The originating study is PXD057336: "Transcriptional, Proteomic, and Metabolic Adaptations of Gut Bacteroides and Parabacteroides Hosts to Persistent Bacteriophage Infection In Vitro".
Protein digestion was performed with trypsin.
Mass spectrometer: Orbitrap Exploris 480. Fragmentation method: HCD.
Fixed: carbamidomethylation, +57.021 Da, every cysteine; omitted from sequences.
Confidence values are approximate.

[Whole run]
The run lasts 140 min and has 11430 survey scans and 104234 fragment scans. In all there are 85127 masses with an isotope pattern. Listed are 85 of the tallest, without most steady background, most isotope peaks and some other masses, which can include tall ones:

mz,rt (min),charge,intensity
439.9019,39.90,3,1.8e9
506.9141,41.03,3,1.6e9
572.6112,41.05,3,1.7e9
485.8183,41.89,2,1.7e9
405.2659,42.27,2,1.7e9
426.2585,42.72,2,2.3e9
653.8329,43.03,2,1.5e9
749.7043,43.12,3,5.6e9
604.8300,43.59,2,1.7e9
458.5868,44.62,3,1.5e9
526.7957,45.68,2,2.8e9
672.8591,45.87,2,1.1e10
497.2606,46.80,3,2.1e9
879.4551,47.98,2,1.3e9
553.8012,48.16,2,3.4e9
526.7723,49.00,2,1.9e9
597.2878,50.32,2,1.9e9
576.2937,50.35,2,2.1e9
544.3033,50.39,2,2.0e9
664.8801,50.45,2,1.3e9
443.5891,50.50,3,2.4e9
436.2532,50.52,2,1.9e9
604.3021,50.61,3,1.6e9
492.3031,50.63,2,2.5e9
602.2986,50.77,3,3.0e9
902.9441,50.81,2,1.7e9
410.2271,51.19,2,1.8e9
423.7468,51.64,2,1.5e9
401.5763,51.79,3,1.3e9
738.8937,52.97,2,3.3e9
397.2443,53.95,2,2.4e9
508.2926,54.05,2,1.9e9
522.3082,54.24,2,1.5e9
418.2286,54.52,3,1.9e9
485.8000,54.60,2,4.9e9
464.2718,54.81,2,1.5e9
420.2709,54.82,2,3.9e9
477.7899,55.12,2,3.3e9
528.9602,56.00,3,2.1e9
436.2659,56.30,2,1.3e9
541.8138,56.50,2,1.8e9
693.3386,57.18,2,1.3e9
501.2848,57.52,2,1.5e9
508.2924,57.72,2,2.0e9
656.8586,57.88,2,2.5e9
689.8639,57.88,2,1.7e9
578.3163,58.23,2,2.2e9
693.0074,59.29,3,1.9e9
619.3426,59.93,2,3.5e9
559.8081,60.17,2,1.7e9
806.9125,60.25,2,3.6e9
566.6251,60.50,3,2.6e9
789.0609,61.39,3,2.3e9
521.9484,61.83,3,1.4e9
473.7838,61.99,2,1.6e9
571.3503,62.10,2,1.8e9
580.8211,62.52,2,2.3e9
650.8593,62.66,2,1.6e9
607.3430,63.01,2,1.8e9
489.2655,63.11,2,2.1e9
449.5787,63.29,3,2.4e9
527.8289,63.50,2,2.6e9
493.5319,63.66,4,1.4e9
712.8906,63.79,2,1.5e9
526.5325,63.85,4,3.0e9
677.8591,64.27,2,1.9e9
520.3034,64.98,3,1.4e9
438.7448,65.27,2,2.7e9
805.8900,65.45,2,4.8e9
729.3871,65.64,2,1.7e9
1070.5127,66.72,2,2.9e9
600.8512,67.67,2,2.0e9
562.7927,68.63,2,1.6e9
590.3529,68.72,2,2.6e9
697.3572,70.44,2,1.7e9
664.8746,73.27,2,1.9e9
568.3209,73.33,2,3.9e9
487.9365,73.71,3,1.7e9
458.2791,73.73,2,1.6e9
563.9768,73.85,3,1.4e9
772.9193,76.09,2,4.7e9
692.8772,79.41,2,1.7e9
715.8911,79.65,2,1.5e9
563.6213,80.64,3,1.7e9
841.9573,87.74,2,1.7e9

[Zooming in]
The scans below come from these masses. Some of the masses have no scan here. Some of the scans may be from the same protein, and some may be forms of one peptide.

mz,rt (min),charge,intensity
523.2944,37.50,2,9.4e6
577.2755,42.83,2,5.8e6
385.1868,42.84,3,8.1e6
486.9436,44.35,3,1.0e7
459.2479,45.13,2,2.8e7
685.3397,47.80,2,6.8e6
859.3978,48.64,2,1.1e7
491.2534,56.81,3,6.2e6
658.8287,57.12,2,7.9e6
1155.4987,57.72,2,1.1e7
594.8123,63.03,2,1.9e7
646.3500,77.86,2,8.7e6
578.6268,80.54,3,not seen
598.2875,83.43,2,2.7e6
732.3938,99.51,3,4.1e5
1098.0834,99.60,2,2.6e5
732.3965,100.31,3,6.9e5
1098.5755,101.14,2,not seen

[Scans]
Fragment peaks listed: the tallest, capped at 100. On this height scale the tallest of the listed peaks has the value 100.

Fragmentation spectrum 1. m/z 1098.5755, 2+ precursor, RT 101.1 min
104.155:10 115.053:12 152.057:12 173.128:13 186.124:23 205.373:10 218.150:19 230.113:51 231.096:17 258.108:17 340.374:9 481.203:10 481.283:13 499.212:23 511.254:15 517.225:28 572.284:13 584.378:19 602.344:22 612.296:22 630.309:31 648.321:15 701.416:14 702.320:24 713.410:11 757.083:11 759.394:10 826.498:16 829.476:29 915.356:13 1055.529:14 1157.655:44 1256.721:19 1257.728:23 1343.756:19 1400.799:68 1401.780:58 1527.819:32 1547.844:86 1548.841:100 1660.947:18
Fragment annotation: y_2 +AK (218.150); y_6 (602.344); y_7 +V (701.416); y_8 +Q (829.476); y_11 +TNI (1157.655); y_12 +V (1256.721); y_13 +S (1343.756); y_15 +FG (1547.844); y_16 +I (1660.947); b_7 (648.321); b_3-H2O (258.108); b_6-H2O (517.225); b_7-H2O (630.309); y_12 iso1 (1257.728); y_15 iso1 (1548.841)
Sequence: TSSTGTIFGSVTNIQVAEALAK selected as M+1
How sure: very likely, 90%
Not ruled out: nothing close

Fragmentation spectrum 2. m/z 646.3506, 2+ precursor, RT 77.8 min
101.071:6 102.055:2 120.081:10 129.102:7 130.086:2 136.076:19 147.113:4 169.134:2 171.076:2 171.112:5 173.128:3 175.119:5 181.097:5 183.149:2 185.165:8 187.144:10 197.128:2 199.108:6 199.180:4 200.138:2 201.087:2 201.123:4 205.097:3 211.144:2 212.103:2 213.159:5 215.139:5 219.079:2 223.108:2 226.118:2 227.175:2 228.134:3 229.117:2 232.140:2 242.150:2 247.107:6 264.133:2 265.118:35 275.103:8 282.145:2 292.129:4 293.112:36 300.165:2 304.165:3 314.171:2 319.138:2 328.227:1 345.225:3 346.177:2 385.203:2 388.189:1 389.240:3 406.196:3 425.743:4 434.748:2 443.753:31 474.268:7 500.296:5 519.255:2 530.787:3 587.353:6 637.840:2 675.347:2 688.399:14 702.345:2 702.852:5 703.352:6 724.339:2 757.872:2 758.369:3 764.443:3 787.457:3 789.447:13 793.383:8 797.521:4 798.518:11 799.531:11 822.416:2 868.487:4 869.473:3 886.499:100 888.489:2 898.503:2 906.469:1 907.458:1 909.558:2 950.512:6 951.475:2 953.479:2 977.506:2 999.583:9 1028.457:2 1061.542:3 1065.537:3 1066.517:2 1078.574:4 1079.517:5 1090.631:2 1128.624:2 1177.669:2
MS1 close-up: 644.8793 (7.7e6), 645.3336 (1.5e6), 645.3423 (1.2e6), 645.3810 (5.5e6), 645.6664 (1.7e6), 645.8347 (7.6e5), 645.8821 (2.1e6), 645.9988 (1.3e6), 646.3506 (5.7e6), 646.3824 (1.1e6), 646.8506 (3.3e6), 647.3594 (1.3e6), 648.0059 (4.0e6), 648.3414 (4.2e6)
Fragment annotation: y_1 +R (175.119); y_2 +G (232.140); y_3 +L (345.225); y_4 +E (474.268); y_5 +I (587.353); y_6 +T (688.399); y_7 +T (789.447); y_8 +P (886.499); y_8²⁺ (443.753); y_9 +L (999.583); y_9²⁺ (500.296); b_2 +EY (293.112); b_3 +L (406.196); y_8-H2O (868.487); y_8-NH3 (869.473); y_8-H2O²⁺ (434.748); b_2-H2O (275.103); b_3-H2O (388.189); a_1 (102.055); a_2 (265.118); parent-NH3²⁺ (637.840); internal LG (171.112); internal PT-H2O (181.097); internal LP-CO (183.149); internal TI-CO (187.144); internal TI-H2O (197.128); internal PT (199.108); internal LP (211.144); internal TI (215.139); Imm-Y (136.076)
Sequence: EYLPTTIELGR
How sure: near certain, 99%
Not ruled out: nothing close

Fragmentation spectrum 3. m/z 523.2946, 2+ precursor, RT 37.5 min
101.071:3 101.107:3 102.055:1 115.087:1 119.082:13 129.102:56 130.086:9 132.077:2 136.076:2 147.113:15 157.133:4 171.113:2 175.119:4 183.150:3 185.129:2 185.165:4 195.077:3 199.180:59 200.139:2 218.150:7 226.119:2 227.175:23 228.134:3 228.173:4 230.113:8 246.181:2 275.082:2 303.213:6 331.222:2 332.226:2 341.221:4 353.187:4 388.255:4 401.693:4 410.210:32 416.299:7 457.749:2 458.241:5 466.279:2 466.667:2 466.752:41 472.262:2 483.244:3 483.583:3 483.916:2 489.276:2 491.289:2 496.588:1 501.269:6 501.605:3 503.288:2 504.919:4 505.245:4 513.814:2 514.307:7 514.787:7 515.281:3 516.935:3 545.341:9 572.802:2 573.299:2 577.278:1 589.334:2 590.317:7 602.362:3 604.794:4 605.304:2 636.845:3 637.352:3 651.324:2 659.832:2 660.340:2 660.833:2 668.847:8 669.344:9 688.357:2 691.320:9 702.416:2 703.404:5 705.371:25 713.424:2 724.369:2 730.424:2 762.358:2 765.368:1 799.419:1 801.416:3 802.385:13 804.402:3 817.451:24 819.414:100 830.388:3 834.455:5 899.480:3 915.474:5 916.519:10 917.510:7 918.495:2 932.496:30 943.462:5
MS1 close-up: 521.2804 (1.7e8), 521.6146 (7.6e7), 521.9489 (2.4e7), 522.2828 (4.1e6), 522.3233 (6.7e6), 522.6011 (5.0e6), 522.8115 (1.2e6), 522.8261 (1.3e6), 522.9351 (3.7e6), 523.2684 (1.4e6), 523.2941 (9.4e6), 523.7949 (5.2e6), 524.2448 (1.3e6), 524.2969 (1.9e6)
Fragment annotation: y_1 +K (147.113); y_2 +R (303.213); y_3 +I (416.299); y_4 +E (545.341); y_5 +C (705.371); y_5²⁺ (353.187); y_6 +N (819.414); y_6²⁺ (410.210); y_7 +L (932.496); y_7²⁺ (466.752); b_2 +IL (227.175); b_3 +N (341.221); b_7 (899.480); y_1-H2O (129.102); y_1-NH3 (130.086); y_6-NH3 (802.385); y_6-NH3²⁺ (401.693); y_7-NH3 (915.474); y_7-H2O²⁺ (457.749); y_7-NH3²⁺ (458.241); a_2 (199.180); internal LN-CO (200.139); internal LN (228.134); internal NC (275.082); Imm-K (101.107); Imm-E (102.055)
Sequence: ILNCEIRK
How sure: near certain, 99%
Not ruled out: nothing close
Likely interfering peptide: KVSQLINSR (2+), giving y_1 (175.119); b_2 (228.173); y_4 (489.276); y_5 (602.362); y_6 (730.424); y_7 (817.451); y_8 (916.519)

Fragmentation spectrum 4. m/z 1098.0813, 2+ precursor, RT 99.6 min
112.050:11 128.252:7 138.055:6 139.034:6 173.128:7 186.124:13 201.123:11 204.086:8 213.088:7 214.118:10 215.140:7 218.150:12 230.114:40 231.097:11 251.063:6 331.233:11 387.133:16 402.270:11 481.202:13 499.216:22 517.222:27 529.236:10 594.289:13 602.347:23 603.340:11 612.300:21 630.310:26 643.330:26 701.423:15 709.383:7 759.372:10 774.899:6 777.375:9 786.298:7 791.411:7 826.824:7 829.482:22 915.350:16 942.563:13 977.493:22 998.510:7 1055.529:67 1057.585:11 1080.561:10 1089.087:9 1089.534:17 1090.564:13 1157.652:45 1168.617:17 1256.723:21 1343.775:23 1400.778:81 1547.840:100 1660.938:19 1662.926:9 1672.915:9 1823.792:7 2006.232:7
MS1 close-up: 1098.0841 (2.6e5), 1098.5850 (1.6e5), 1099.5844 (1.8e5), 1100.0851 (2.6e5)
Fragment annotation: y_2 +AK (218.150); y_3 +L (331.233); y_4 +A (402.270); y_6 +AE (602.347); y_7 +V (701.423); y_8 +Q (829.482); y_9 +I (942.563); y_11 +TN (1157.652); y_12 +V (1256.723); y_13 +S (1343.775); y_14 +G (1400.778); y_15 +F (1547.840); y_16 +I (1660.938); y_2-NH3 (201.123); b_6-H2O (517.222); b_7-H2O (630.310); b_8-H2O (777.375); parent-H2O²⁺ (1089.087); internal TI (215.140)
Sequence: TSSTGTIFGSVTNIQVAEALAK
How sure: near certain, 99%
Not ruled out: nothing close

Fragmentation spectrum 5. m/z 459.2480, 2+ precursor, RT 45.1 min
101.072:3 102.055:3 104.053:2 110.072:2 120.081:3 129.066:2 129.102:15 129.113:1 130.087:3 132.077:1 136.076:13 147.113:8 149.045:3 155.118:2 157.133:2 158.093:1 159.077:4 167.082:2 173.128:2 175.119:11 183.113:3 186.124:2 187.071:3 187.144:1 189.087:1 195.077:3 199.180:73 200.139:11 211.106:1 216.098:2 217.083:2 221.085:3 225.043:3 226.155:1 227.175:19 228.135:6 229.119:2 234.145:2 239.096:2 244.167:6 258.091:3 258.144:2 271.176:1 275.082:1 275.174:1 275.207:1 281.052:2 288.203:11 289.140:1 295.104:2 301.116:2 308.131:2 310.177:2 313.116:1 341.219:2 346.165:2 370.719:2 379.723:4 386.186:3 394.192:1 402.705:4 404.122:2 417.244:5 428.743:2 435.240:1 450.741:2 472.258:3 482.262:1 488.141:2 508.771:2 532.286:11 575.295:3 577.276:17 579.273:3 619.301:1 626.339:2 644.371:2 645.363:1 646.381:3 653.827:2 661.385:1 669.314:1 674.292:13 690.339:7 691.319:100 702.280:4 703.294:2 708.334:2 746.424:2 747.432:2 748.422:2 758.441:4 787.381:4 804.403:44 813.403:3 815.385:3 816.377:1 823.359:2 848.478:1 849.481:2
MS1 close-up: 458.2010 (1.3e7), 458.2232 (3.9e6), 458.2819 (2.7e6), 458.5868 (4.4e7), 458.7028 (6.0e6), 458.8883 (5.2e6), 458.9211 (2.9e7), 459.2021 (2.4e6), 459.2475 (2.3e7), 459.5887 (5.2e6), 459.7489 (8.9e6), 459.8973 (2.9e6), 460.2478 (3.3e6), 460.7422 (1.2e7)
Relative to scan 3, this peptide measures about 128.09 Da lighter. The peaks in common include that scan's b_2 and b_3. Moved by the same mass, divided by the ion's charge: that scan's y_2 to 175.119 (y_1 here), y_3 to 288.203 (y_2 here), y_4 to 417.244 (y_3 here), y_5 to 577.276 (y_4 here), y_5²⁺ to 289.140 (y_4²⁺ here).
Fragment annotation: y_1 +R (175.119); y_2 +I (288.203); y_3 +E (417.244); y_4 +C (577.276); y_4²⁺ (289.140); y_5 +N (691.319); y_5²⁺ (346.165); y_6 +L (804.403); y_6²⁺ (402.705); b_2 +IL (227.175); b_3 +N (341.219); y_1-NH3 (158.093); y_2-NH3 (271.176); y_5-NH3 (674.292); y_6-NH3 (787.381); y_6-NH3²⁺ (394.192); a_2 (199.180); internal LN-CO (200.139); internal LN (228.135); internal NC (275.082); internal NCE (404.122); Imm-E (102.055); Imm-R (129.113)
Sequence: ILNCEIR
How sure: near certain, 99%
Not ruled out: nothing close

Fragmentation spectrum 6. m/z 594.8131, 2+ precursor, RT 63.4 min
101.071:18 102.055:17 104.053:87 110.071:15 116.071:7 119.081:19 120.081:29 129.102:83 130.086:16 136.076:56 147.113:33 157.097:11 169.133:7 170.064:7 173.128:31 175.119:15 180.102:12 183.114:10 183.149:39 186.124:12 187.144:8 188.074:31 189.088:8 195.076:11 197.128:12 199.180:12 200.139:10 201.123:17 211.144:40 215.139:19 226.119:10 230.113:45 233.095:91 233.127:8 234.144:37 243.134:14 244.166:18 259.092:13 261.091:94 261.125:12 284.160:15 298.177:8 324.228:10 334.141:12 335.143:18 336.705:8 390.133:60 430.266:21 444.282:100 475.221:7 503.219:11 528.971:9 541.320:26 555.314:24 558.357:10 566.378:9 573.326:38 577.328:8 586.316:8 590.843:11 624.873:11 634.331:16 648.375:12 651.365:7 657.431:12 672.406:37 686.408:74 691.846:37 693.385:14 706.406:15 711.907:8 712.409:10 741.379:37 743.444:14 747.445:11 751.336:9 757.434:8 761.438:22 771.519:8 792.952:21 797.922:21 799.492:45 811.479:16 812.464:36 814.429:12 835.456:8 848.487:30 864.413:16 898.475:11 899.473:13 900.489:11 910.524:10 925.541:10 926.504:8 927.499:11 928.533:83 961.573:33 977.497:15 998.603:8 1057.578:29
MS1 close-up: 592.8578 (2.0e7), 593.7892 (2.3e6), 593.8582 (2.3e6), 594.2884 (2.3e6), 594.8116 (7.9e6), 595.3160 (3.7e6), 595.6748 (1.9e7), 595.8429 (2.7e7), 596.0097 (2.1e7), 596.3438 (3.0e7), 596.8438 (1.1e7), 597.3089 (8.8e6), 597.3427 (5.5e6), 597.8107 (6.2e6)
Fragment annotation: y_1 +K (147.113); y_2 +S (234.144); y_4 +PI (444.282); y_5 +E (573.326); y_6 +I (686.408); y_7 +I (799.492); y_8 +E (928.533); y_9 +E (1057.578); b_2 +ME (261.091); b_3 +E (390.133); b_4 +I (503.219); y_1-H2O (129.102); y_1-NH3 (130.086); y_5-H2O (555.314); y_8-H2O (910.524); a_2 (233.095); a_4 (475.221); internal PIS (298.177); Imm-E (102.055); Imm-M (104.053)
Sequence: MEEIIEPISK
How sure: near certain, 99%
Not ruled out: nothing close

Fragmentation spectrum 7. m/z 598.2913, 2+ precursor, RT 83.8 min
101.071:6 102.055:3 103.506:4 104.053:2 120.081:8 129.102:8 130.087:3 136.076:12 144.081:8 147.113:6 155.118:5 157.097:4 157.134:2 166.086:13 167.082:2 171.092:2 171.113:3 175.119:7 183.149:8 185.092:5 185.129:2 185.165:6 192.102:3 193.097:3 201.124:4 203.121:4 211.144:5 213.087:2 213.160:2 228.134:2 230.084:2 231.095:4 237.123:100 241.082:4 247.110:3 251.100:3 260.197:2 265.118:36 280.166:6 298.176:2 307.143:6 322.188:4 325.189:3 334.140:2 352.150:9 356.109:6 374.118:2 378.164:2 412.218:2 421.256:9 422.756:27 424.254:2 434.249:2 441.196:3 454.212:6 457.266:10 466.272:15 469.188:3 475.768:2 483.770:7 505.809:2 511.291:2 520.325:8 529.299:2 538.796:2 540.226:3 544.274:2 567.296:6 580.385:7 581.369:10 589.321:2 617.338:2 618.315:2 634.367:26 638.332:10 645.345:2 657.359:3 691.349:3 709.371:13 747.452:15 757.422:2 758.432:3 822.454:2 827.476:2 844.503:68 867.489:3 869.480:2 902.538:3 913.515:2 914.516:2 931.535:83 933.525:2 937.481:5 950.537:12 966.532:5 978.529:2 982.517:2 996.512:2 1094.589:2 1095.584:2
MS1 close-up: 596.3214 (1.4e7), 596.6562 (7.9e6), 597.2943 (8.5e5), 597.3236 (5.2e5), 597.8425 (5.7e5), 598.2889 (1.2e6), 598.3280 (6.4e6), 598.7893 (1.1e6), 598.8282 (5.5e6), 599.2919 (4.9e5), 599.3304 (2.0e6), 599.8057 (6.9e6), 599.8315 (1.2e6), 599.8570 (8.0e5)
Fragment annotation: y_1 +K (147.113); y_2 +C (307.143); y_3 +F (454.212); y_4 +L (567.296); y_5 +A (638.332); y_6 +A (709.371); y_7 +L (822.454); y_8 +D (937.481); b_3 +EED (374.118); y_1-H2O (129.102); y_1-NH3 (130.087); b_2-H2O (241.082); b_3-H2O (356.109); b_4-H2O (469.188); b_5-H2O (540.226); a_1 (102.055); a_2 (231.095); Imm-F (120.081)
Sequence: EEDLAALFCK
How sure: very likely, 90%
Not ruled out: nothing close
Likely interfering peptide: TYSPLNVVFR (2+), giving y_1 (175.119); b_2 (265.118); y_2 (322.188); b_3 (352.150); y_3 (421.256); y_4 (520.325); y_5 (634.367); y_6 (747.452); y_7 (844.503); y_8 (931.535)

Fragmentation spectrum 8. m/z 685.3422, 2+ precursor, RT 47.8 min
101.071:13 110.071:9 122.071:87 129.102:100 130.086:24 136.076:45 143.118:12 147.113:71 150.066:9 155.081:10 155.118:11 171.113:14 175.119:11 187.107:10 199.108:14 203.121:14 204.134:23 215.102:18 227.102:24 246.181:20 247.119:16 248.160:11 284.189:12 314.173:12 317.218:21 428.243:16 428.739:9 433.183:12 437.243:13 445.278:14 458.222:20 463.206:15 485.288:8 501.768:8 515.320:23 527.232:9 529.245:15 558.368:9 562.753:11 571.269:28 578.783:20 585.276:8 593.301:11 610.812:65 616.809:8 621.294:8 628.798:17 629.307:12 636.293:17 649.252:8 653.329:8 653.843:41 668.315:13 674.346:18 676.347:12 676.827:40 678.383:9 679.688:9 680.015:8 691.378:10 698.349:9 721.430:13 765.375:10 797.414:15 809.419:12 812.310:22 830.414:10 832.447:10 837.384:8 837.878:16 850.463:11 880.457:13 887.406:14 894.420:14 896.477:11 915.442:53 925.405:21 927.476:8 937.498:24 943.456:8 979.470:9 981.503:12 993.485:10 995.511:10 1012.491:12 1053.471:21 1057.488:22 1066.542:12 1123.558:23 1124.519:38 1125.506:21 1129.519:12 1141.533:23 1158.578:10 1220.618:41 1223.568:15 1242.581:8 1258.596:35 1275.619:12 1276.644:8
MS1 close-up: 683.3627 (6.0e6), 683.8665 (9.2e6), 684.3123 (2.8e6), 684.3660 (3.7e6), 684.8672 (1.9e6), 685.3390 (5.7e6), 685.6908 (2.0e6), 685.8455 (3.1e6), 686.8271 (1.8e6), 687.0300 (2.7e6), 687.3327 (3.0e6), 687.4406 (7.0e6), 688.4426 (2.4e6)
Fragment annotation: y_1 +K (147.113); y_2 +G (204.134); y_3 +I (317.218); y_4 +Q (445.278); y_5 +I (558.368); y_9 (1066.542); b_6 (812.310); b_7 +I (925.405); b_7²⁺ (463.206); b_8 +Q (1053.471); b_8²⁺ (527.232); b_10 +IG (1223.568); y_1-H2O (129.102); y_1-NH3 (130.086); y_2-NH3 (187.107); y_4-NH3 (428.243); parent-H2O²⁺ (676.347); parent-NH3²⁺ (676.827); Imm-Q (101.071); Imm-H (110.071)
Sequence: M[Oxidation]RMQ[Ammonia-loss]HEIQIGK
How sure: toss-up, 50%
Not ruled out: MRM[Oxidation]Q[Ammonia-loss]HEIQIGK (long shot, 5%); another sequence or form (toss-up, 45%)

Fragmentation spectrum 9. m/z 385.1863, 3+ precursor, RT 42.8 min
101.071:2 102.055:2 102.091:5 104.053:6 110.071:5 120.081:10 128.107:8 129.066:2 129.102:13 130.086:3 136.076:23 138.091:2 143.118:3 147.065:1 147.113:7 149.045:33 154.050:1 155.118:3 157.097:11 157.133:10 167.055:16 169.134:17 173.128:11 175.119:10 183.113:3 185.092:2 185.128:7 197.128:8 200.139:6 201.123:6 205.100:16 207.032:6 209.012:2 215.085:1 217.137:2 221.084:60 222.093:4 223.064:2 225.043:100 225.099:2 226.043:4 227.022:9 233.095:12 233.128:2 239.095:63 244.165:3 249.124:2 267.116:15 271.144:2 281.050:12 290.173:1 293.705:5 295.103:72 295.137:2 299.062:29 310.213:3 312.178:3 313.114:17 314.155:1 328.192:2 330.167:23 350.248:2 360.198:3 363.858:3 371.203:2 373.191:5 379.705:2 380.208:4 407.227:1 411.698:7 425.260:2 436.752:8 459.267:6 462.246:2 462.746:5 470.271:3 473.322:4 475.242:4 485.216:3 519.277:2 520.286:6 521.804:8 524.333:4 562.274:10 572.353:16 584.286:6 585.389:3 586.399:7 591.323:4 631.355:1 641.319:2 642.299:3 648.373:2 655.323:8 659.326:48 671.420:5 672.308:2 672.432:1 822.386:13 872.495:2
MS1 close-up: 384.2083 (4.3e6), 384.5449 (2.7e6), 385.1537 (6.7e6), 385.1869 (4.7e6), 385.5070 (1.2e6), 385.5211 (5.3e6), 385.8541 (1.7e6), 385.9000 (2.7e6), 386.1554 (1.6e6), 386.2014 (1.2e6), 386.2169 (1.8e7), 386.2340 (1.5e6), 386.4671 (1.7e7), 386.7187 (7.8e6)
Fragment annotation: y_1 +R (175.119); y_2 +H (312.178); y_3 +Y (475.242); y_4 +S (562.274); y_5 +P (659.326); y_5²⁺ (330.167); y_6 +Y (822.386); y_6²⁺ (411.698); b_2 +VT (201.123); y_5-H2O (641.319); y_5-NH3 (642.299); b_2-H2O (183.113); b_3-H2O (314.155); a_2 (173.128); Imm-M (104.053); Imm-H (110.071); Imm-Y (136.076)
Sequence: VTMYPSYHR
How sure: near certain, 99%
Not ruled out: nothing close

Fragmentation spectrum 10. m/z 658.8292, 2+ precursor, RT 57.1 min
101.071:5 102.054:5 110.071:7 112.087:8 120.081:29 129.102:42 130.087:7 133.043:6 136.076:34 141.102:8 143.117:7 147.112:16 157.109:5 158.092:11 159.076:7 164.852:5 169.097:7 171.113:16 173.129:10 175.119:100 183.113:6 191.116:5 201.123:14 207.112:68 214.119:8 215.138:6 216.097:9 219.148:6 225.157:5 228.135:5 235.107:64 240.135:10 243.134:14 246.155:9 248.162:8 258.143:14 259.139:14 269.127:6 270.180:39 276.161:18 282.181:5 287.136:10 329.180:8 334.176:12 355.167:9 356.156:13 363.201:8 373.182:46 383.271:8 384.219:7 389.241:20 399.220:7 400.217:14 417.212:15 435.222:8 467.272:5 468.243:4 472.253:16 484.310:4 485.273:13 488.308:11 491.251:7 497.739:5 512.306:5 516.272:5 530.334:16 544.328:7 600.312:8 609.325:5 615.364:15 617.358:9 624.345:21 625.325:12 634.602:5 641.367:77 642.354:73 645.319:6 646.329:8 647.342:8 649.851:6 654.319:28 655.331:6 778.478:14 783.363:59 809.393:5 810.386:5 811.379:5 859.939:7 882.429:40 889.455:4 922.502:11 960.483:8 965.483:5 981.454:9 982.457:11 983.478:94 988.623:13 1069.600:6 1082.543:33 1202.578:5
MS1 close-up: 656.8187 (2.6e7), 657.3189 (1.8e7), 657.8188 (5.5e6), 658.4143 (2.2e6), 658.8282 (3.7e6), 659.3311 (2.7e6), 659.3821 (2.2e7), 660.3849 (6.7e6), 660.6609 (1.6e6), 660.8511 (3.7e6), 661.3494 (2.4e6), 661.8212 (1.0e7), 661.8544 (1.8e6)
Fragment annotation: y_1 +R (175.119); y_3 +ST (363.201); y_4 +Q (491.251); y_5 +Y (654.319); y_6 +E (783.363); y_7 +V (882.429); y_8 +T (983.478); y_9 +V (1082.543); b_2 +SF (235.107); b_3 +V (334.176); b_4 +T (435.222); y_1-H2O (157.109); y_1-NH3 (158.092); y_2-NH3 (259.139); b_4-H2O (417.212); b_6-H2O (645.319); a_2 (207.112); internal VT-CO (173.129); internal VT-H2O (183.113); internal VT (201.123); internal QS (216.097); Imm-Q (101.071); Imm-E (102.054); Imm-R-NH3 (112.087); Imm-F (120.081); Imm-Y (136.076)
Sequence: SFVTVEYQSTR
How sure: near certain, 99%
Not ruled out: nothing close

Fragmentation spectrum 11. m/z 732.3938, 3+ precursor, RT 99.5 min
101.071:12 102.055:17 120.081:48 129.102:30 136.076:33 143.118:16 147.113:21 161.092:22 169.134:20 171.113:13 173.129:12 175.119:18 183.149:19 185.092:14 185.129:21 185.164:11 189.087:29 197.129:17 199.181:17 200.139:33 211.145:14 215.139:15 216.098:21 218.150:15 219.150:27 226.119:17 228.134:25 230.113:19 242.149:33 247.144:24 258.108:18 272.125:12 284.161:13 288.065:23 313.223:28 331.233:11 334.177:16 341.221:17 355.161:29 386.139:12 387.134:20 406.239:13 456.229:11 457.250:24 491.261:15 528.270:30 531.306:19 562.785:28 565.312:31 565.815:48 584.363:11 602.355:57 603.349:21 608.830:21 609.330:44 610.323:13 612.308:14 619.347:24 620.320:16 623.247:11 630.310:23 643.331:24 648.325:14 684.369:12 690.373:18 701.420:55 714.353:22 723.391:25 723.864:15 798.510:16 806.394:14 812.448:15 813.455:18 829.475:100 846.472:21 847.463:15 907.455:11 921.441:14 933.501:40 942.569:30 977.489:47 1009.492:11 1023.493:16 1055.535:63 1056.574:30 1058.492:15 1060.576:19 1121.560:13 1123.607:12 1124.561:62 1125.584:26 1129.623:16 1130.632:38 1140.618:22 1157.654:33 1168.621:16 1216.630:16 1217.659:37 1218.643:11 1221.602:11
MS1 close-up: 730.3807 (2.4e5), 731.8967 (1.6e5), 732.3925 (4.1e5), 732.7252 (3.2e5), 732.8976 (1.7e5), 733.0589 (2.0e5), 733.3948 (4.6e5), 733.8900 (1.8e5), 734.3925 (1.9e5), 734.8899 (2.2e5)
The same neutral mass as scan 4, in a different charge state and at about the same time. Shared peaks include scan 4's y_2, y_3, y_6, y_7, y_8, y_9 and y_11.
Fragment annotation: y_1 +K (147.113); y_2 +A (218.150); y_3 +L (331.233); y_5 +EA (531.306); y_6 +A (602.355); y_7 +V (701.420); y_8 +Q (829.475); y_9 +I (942.569); y_11 +TN (1157.654); b_2 +TS (189.087); b_7 (648.325); y_1-H2O (129.102); y_2-H2O (200.139); y_3-H2O (313.223); y_8-NH3 (812.448); y_8-H2O²⁺ (406.239); y_11-NH3 (1140.618); b_3-H2O (258.108); b_7-H2O (630.310); b_10-H2O (921.441); b_12-H2O (1121.560); a_2 (161.092); a_7 (620.320); internal AEA (272.125); internal IQV (341.221); Imm-Q (101.071); Imm-E (102.055); Imm-F (120.081)
Sequence: TSSTGTIFGSVTNIQVAEALAK
How sure: near certain, 99%
Not ruled out: nothing close
Likely interfering peptide: FVSPVSGVVTSVER (2+), giving y_1 (175.119); b_2 (247.144); b_3 (334.177); y_8 (846.472); y_9 (933.501); y_11 (1129.623)

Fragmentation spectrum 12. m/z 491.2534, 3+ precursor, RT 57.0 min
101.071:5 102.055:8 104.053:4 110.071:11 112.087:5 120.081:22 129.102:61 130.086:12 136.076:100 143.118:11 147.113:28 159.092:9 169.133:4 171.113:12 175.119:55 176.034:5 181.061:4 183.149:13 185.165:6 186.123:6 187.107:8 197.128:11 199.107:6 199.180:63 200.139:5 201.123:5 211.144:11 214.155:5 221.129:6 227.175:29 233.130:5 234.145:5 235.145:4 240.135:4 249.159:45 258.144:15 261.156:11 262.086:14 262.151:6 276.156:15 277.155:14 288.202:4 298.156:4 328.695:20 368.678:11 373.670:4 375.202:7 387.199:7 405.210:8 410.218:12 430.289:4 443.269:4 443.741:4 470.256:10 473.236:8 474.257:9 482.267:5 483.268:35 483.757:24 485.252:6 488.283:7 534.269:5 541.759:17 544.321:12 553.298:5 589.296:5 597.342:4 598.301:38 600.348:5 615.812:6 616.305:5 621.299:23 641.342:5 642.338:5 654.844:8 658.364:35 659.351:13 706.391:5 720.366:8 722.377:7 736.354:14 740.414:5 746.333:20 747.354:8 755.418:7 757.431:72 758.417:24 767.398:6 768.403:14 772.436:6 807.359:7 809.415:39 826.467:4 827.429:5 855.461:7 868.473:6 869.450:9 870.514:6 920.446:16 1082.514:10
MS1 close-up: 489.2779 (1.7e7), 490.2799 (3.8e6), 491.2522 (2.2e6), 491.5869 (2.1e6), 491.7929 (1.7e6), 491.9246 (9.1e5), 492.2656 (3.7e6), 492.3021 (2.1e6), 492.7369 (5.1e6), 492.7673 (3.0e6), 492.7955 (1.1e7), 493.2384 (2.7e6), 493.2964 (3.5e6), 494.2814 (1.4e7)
Fragment annotation: y_1 +K (147.113); y_2 +E (276.156); y_6 (809.415); y_6²⁺ (405.210); y_9 +GTD (1082.514); y_9²⁺ (541.759); y_10²⁺ +L (598.301); y_11²⁺ +L (654.844); b_2 +YL (277.155); y_1-H2O (129.102); y_1-NH3 (130.086); y_2-H2O (258.144); y_10-H2O²⁺ (589.296); a_2 (249.159); parent-H2O³⁺ (485.252); internal DVRY (534.269); Imm-E (102.055); Imm-R-NH3 (112.087); Imm-Y (136.076)
Sequence: YLLGTDVRYDEK
How sure: near certain, 99%
Not ruled out: nothing close

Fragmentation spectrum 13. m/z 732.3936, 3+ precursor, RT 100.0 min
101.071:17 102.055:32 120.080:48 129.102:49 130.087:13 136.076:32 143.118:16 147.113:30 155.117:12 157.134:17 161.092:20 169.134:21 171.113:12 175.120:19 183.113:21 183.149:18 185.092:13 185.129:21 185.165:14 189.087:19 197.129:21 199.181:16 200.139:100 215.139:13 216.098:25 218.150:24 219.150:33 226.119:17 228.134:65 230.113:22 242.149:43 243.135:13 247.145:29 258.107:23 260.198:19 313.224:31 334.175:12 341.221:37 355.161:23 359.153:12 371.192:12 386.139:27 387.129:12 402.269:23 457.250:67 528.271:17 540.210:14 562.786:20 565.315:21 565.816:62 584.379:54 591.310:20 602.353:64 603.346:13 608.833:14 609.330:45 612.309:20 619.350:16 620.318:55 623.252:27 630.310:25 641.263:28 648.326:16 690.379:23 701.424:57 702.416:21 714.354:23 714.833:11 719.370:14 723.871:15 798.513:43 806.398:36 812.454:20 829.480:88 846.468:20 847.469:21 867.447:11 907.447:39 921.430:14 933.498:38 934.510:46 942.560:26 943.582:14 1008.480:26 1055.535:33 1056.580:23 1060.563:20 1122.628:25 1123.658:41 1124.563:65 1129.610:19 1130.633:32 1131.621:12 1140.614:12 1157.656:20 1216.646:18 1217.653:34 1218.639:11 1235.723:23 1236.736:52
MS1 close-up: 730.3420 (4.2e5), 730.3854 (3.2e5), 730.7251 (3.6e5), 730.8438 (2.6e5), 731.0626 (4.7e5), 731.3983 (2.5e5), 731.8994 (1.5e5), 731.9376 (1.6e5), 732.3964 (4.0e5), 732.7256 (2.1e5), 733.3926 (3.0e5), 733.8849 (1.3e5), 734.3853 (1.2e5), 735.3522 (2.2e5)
Same precursor as scan 11 and at about the same time. Shared peaks include scan 11's b_7, y_1, y_2, y_6, y_7, y_8, y_9 and y_11.
Fragment annotation: y_1 +K (147.113); y_2 +A (218.150); y_4 +AL (402.269); y_6 +AE (602.353); y_7 +V (701.424); y_8 +Q (829.480); y_9 +I (942.560); y_11 +TN (1157.656); b_2 +TS (189.087); b_7 (648.326); y_1-H2O (129.102); y_1-NH3 (130.087); y_2-H2O (200.139); y_3-H2O (313.224); y_8-NH3 (812.454); y_11-NH3 (1140.614); b_3-H2O (258.107); b_4-H2O (359.153); b_7-H2O (630.310); b_10-H2O (921.430); a_2 (161.092); internal IQV (341.221); internal VAEA (371.192); Imm-Q (101.071); Imm-E (102.055); Imm-F (120.080)
Sequence: TSSTGTIFGSVTNIQVAEALAK
How sure: very likely, 90%
Not ruled out: nothing close
Likely interfering peptide: FVSPVSGVVTSVER (2+), giving y_1 (175.120); b_2 (247.145); b_3 (334.175); y_5 (591.310); y_6 (690.379); y_8 (846.468); y_9 (933.498); b_11 (1060.563)

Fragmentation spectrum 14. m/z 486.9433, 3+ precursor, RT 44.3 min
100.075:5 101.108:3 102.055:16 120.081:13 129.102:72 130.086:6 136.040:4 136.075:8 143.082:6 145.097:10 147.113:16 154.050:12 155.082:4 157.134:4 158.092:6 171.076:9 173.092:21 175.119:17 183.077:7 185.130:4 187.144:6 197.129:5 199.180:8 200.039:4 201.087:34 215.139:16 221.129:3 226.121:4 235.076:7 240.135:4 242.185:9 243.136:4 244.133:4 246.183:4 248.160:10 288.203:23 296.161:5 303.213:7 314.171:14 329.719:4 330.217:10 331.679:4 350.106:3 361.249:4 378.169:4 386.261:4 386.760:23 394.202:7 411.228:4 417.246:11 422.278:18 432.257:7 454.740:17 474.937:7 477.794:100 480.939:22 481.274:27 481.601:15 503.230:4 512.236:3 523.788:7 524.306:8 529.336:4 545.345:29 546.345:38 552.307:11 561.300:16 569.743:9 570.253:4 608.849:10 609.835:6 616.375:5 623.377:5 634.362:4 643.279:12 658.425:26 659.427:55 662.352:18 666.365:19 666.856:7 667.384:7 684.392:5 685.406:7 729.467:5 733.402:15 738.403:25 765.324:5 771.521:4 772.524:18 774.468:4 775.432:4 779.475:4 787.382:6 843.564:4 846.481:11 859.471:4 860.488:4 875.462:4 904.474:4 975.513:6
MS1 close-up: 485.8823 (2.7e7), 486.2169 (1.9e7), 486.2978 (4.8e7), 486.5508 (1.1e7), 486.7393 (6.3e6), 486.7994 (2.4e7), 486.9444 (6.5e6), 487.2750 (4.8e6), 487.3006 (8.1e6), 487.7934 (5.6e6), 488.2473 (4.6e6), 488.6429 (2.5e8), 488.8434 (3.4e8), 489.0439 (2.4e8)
Fragment annotation: y_1 +R (175.119); y_2 +K (303.213); y_3 +E (432.257); y_4 +E (561.300); y_5 +T (662.352); y_5²⁺ (331.679); y_6 +L (775.432); y_7 +E (904.474); y_8 +A (975.513); y_9²⁺ +K (552.307); y_10²⁺ +L (608.849); b_2 +EL (243.136); b_6 (684.392); y_1-NH3 (158.092); a_1 (102.055); a_2 (215.139); parent-H2O³⁺ (480.939); Imm-K (101.108); parent-H2O³⁺ iso1 (481.274)
Sequence: ELLKAELTEEKR
How sure: near certain, 99%
Not ruled out: nothing close

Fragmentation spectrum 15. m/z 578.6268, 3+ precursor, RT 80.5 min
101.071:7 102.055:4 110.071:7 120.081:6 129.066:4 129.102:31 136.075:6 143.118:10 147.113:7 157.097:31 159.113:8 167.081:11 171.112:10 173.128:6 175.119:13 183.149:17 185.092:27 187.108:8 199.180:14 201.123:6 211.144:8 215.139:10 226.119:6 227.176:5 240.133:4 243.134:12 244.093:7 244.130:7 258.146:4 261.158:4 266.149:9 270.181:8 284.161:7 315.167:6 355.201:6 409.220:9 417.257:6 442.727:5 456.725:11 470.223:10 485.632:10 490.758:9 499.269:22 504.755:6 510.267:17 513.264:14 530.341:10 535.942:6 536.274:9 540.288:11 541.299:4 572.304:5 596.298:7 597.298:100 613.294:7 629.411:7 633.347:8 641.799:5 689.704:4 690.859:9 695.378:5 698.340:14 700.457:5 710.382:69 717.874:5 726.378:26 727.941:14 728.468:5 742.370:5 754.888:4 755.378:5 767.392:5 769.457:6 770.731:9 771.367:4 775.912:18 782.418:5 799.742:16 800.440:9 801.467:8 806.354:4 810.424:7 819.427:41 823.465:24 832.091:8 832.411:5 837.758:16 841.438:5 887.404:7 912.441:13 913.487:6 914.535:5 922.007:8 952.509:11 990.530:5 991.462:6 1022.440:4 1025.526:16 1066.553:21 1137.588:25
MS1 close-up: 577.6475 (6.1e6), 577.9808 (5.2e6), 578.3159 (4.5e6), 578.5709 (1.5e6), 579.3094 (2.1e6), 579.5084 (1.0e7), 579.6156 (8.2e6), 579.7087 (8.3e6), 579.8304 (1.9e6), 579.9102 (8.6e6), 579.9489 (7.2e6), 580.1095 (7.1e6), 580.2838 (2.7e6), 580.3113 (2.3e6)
Fragment annotation: y_1 +K (147.113); y_6 (771.367); y_11²⁺ (641.799); y_12²⁺ +L (698.340); y_13²⁺ +I (754.888); y_14³⁺ +P (535.942); b_2 +GA (129.066); b_3 +P (226.119); y_1-H2O (129.102); y_2-H2O (258.146); y_8-NH3 (1022.440); a_2 (101.071); Imm-E (102.055); Imm-H (110.071); Imm-F (120.081); y_14³⁺ iso1 (536.274)
Sequence: GAPILATAHMFNFSEK
How sure: very likely, 90%
Not ruled out: nothing close
Likely interfering peptide: VGLINSGGESHGESDLRDAVVTAVINKR (5+), giving b_2 (157.097); y_1 (175.119); b_3 (270.181); y_3 (417.257); y_4 (530.341); y_5 (629.411)

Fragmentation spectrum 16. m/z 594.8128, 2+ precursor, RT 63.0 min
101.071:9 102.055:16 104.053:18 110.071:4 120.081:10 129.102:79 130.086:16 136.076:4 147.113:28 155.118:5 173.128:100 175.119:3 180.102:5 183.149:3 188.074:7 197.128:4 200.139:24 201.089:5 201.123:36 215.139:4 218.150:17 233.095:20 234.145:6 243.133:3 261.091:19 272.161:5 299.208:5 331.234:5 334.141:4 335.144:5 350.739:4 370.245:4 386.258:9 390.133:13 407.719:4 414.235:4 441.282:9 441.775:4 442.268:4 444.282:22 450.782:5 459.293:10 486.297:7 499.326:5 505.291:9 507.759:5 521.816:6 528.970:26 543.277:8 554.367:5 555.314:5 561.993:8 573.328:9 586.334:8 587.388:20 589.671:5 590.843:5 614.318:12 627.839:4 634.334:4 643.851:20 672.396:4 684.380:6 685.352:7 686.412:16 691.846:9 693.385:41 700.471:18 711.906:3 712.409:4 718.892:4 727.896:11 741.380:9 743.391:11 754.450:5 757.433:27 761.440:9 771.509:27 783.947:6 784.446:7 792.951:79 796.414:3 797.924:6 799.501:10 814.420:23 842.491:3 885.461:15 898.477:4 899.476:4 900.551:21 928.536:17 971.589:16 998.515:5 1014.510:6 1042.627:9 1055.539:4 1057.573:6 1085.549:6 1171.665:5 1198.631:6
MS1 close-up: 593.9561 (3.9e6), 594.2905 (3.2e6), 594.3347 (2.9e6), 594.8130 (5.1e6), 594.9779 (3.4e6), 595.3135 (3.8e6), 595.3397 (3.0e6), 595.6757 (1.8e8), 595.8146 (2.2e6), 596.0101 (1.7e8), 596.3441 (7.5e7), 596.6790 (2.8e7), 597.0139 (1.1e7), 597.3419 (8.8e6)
Same precursor as scan 6 and at about the same time. Recurring here: that scan's y_1, y_2, y_4, y_5, y_6, y_7, y_8 and y_9.
Fragment annotation: y_1 +K (147.113); y_2 +S (234.145); y_4 +PI (444.282); y_5 +E (573.328); y_6 +I (686.412); y_7 +I (799.501); y_8 +E (928.536); y_9 +E (1057.573); b_2 +ME (261.091); b_3 +E (390.133); y_1-H2O (129.102); y_1-NH3 (130.086); y_5-H2O (555.314); a_2 (233.095); Imm-E (102.055); Imm-M (104.053)
Sequence: MEEIIEPISK
How sure: near certain, 99%
Not ruled out: nothing close
Likely interfering peptide: TVAKVDEAAEALKQIAK (3+), giving b_2 (201.123); y_2 (218.150); b_3 (272.161); y_3 (331.234); y_4 (459.293); b_5 (499.326); y_5 (587.388); y_6 (700.471); b_7 (743.391); y_7 (771.509); y_8 (900.551); y_9 (971.589); b_10 (1014.510); y_10 (1042.627); b_11 (1085.549); y_11 (1171.665); b_12 (1198.631)

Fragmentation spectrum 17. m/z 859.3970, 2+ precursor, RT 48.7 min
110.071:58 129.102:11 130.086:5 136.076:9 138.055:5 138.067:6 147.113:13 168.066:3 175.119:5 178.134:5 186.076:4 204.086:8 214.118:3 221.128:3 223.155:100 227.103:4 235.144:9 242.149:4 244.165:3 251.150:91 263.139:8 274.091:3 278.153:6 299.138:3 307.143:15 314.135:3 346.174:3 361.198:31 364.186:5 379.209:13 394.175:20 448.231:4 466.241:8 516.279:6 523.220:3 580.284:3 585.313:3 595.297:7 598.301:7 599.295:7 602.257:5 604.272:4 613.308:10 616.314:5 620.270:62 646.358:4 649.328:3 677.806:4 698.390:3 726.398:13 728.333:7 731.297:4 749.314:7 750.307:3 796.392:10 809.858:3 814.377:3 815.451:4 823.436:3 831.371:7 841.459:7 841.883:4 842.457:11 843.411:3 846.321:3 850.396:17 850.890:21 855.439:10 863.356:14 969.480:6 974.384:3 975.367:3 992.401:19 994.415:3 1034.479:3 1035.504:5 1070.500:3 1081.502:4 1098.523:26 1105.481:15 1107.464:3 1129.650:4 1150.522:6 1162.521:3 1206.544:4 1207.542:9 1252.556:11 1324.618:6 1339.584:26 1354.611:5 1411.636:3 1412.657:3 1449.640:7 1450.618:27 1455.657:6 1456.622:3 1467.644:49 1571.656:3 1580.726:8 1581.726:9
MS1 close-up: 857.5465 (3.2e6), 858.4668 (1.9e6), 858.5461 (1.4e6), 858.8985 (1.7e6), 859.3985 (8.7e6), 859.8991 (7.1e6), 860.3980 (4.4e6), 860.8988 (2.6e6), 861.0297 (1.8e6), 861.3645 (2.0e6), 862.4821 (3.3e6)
Fragment annotation: y_1 +K (147.113); y_2 +C (307.143); y_3 +S (394.175); y_4 +E (523.220); y_5 +P (620.270); y_6 +E (749.314); y_7 +N (863.356); y_8 +E (992.401); y_9 +I (1105.481); y_10 +F (1252.556); y_11 +S (1339.584); y_12 +Q (1467.644); y_13 +I (1580.726); b_2 +HI (251.150); b_3 +Q (379.209); b_4 +S (466.241); b_5 +F (613.308); b_6 +I (726.398); b_7 +E (855.439); b_8 +N (969.480); b_9 +E (1098.523); b_11 +PE (1324.618); y_1-H2O (129.102); y_1-NH3 (130.086); y_5-H2O (602.257); y_6-H2O (731.297); y_8-H2O (974.384); y_8-NH3 (975.367); y_12-H2O (1449.640); y_12-NH3 (1450.618); b_3-H2O (361.198); b_4-H2O (448.231); b_5-H2O (595.297); b_9-NH3 (1081.502); a_2 (223.155); a_5 (585.313); parent-H2O²⁺ (850.396); parent-NH3²⁺ (850.890); internal EP (227.103); internal IQ (242.149); internal PES (314.135); Imm-H (110.071); y_13 iso1 (1581.726)
Sequence: HIQSFIENEPESCK
How sure: near certain, 99%
Not ruled out: nothing close

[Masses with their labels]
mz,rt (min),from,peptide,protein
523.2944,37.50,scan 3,ILNCEIRK,GNAT family N-acetyltransferase (A0A4Q5HHC0)
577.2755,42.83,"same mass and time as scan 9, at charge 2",VTMYPSYHR,GNAT family N-acetyltransferase (A0A4Q5HHC0)
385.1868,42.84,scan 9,VTMYPSYHR,GNAT family N-acetyltransferase (A0A4Q5HHC0)
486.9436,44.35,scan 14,ELLKAELTEEKR,GNAT family N-acetyltransferase (A0A4Q5HHC0)
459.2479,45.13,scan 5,ILNCEIR,GNAT family N-acetyltransferase (A0A4Q5HHC0)
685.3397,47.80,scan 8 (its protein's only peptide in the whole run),M[Oxidation]RMQ[Ammonia-loss]HEIQIGK (only a guess),"histidine kinase (A0A6I0QX88), if the peptide is right (rests on one peptide)"
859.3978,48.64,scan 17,HIQSFIENEPESCK,GNAT family N-acetyltransferase (A0A4Q5HHC0)
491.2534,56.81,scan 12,YLLGTDVRYDEK,GNAT family N-acetyltransferase (A0A4Q5HHC0)
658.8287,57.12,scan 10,SFVTVEYQSTR,GNAT family N-acetyltransferase (A0A4Q5HHC0)
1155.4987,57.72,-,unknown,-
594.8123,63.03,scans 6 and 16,MEEIIEPISK,GNAT family N-acetyltransferase (A0A4Q5HHC0)
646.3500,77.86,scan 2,EYLPTTIELGR,GNAT family N-acetyltransferase (A0A4Q5HHC0)
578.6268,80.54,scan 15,GAPILATAHMFNFSEK,GNAT family N-acetyltransferase (A0A4Q5HHC0)
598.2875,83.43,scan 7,EEDLAALFCK,GNAT family N-acetyltransferase (A0A4Q5HHC0)
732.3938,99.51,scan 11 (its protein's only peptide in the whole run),TSSTGTIFGSVTNIQVAEALAK,rplI (rests on one peptide)
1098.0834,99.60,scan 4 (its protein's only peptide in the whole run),TSSTGTIFGSVTNIQVAEALAK,rplI (rests on one peptide)
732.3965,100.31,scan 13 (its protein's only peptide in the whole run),TSSTGTIFGSVTNIQVAEALAK,rplI (rests on one peptide)
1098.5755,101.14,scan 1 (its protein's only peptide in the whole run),TSSTGTIFGSVTNIQVAEALAK selected as M+1,rplI (rests on one peptide)

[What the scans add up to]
- Scans 2, 3, 5, 6, 7, 9, 10, 12, 14, 15, 16 and 17: 11 peptides of GNAT family N-acetyltransferase (EAJ06_08340, A0A4Q5HHC0, Bacteroides intestinalis). These scans cover residues 1-22, 98-125, 129-150, 183-191, 224-233, 242-249 and 302-315 of its 328 residues.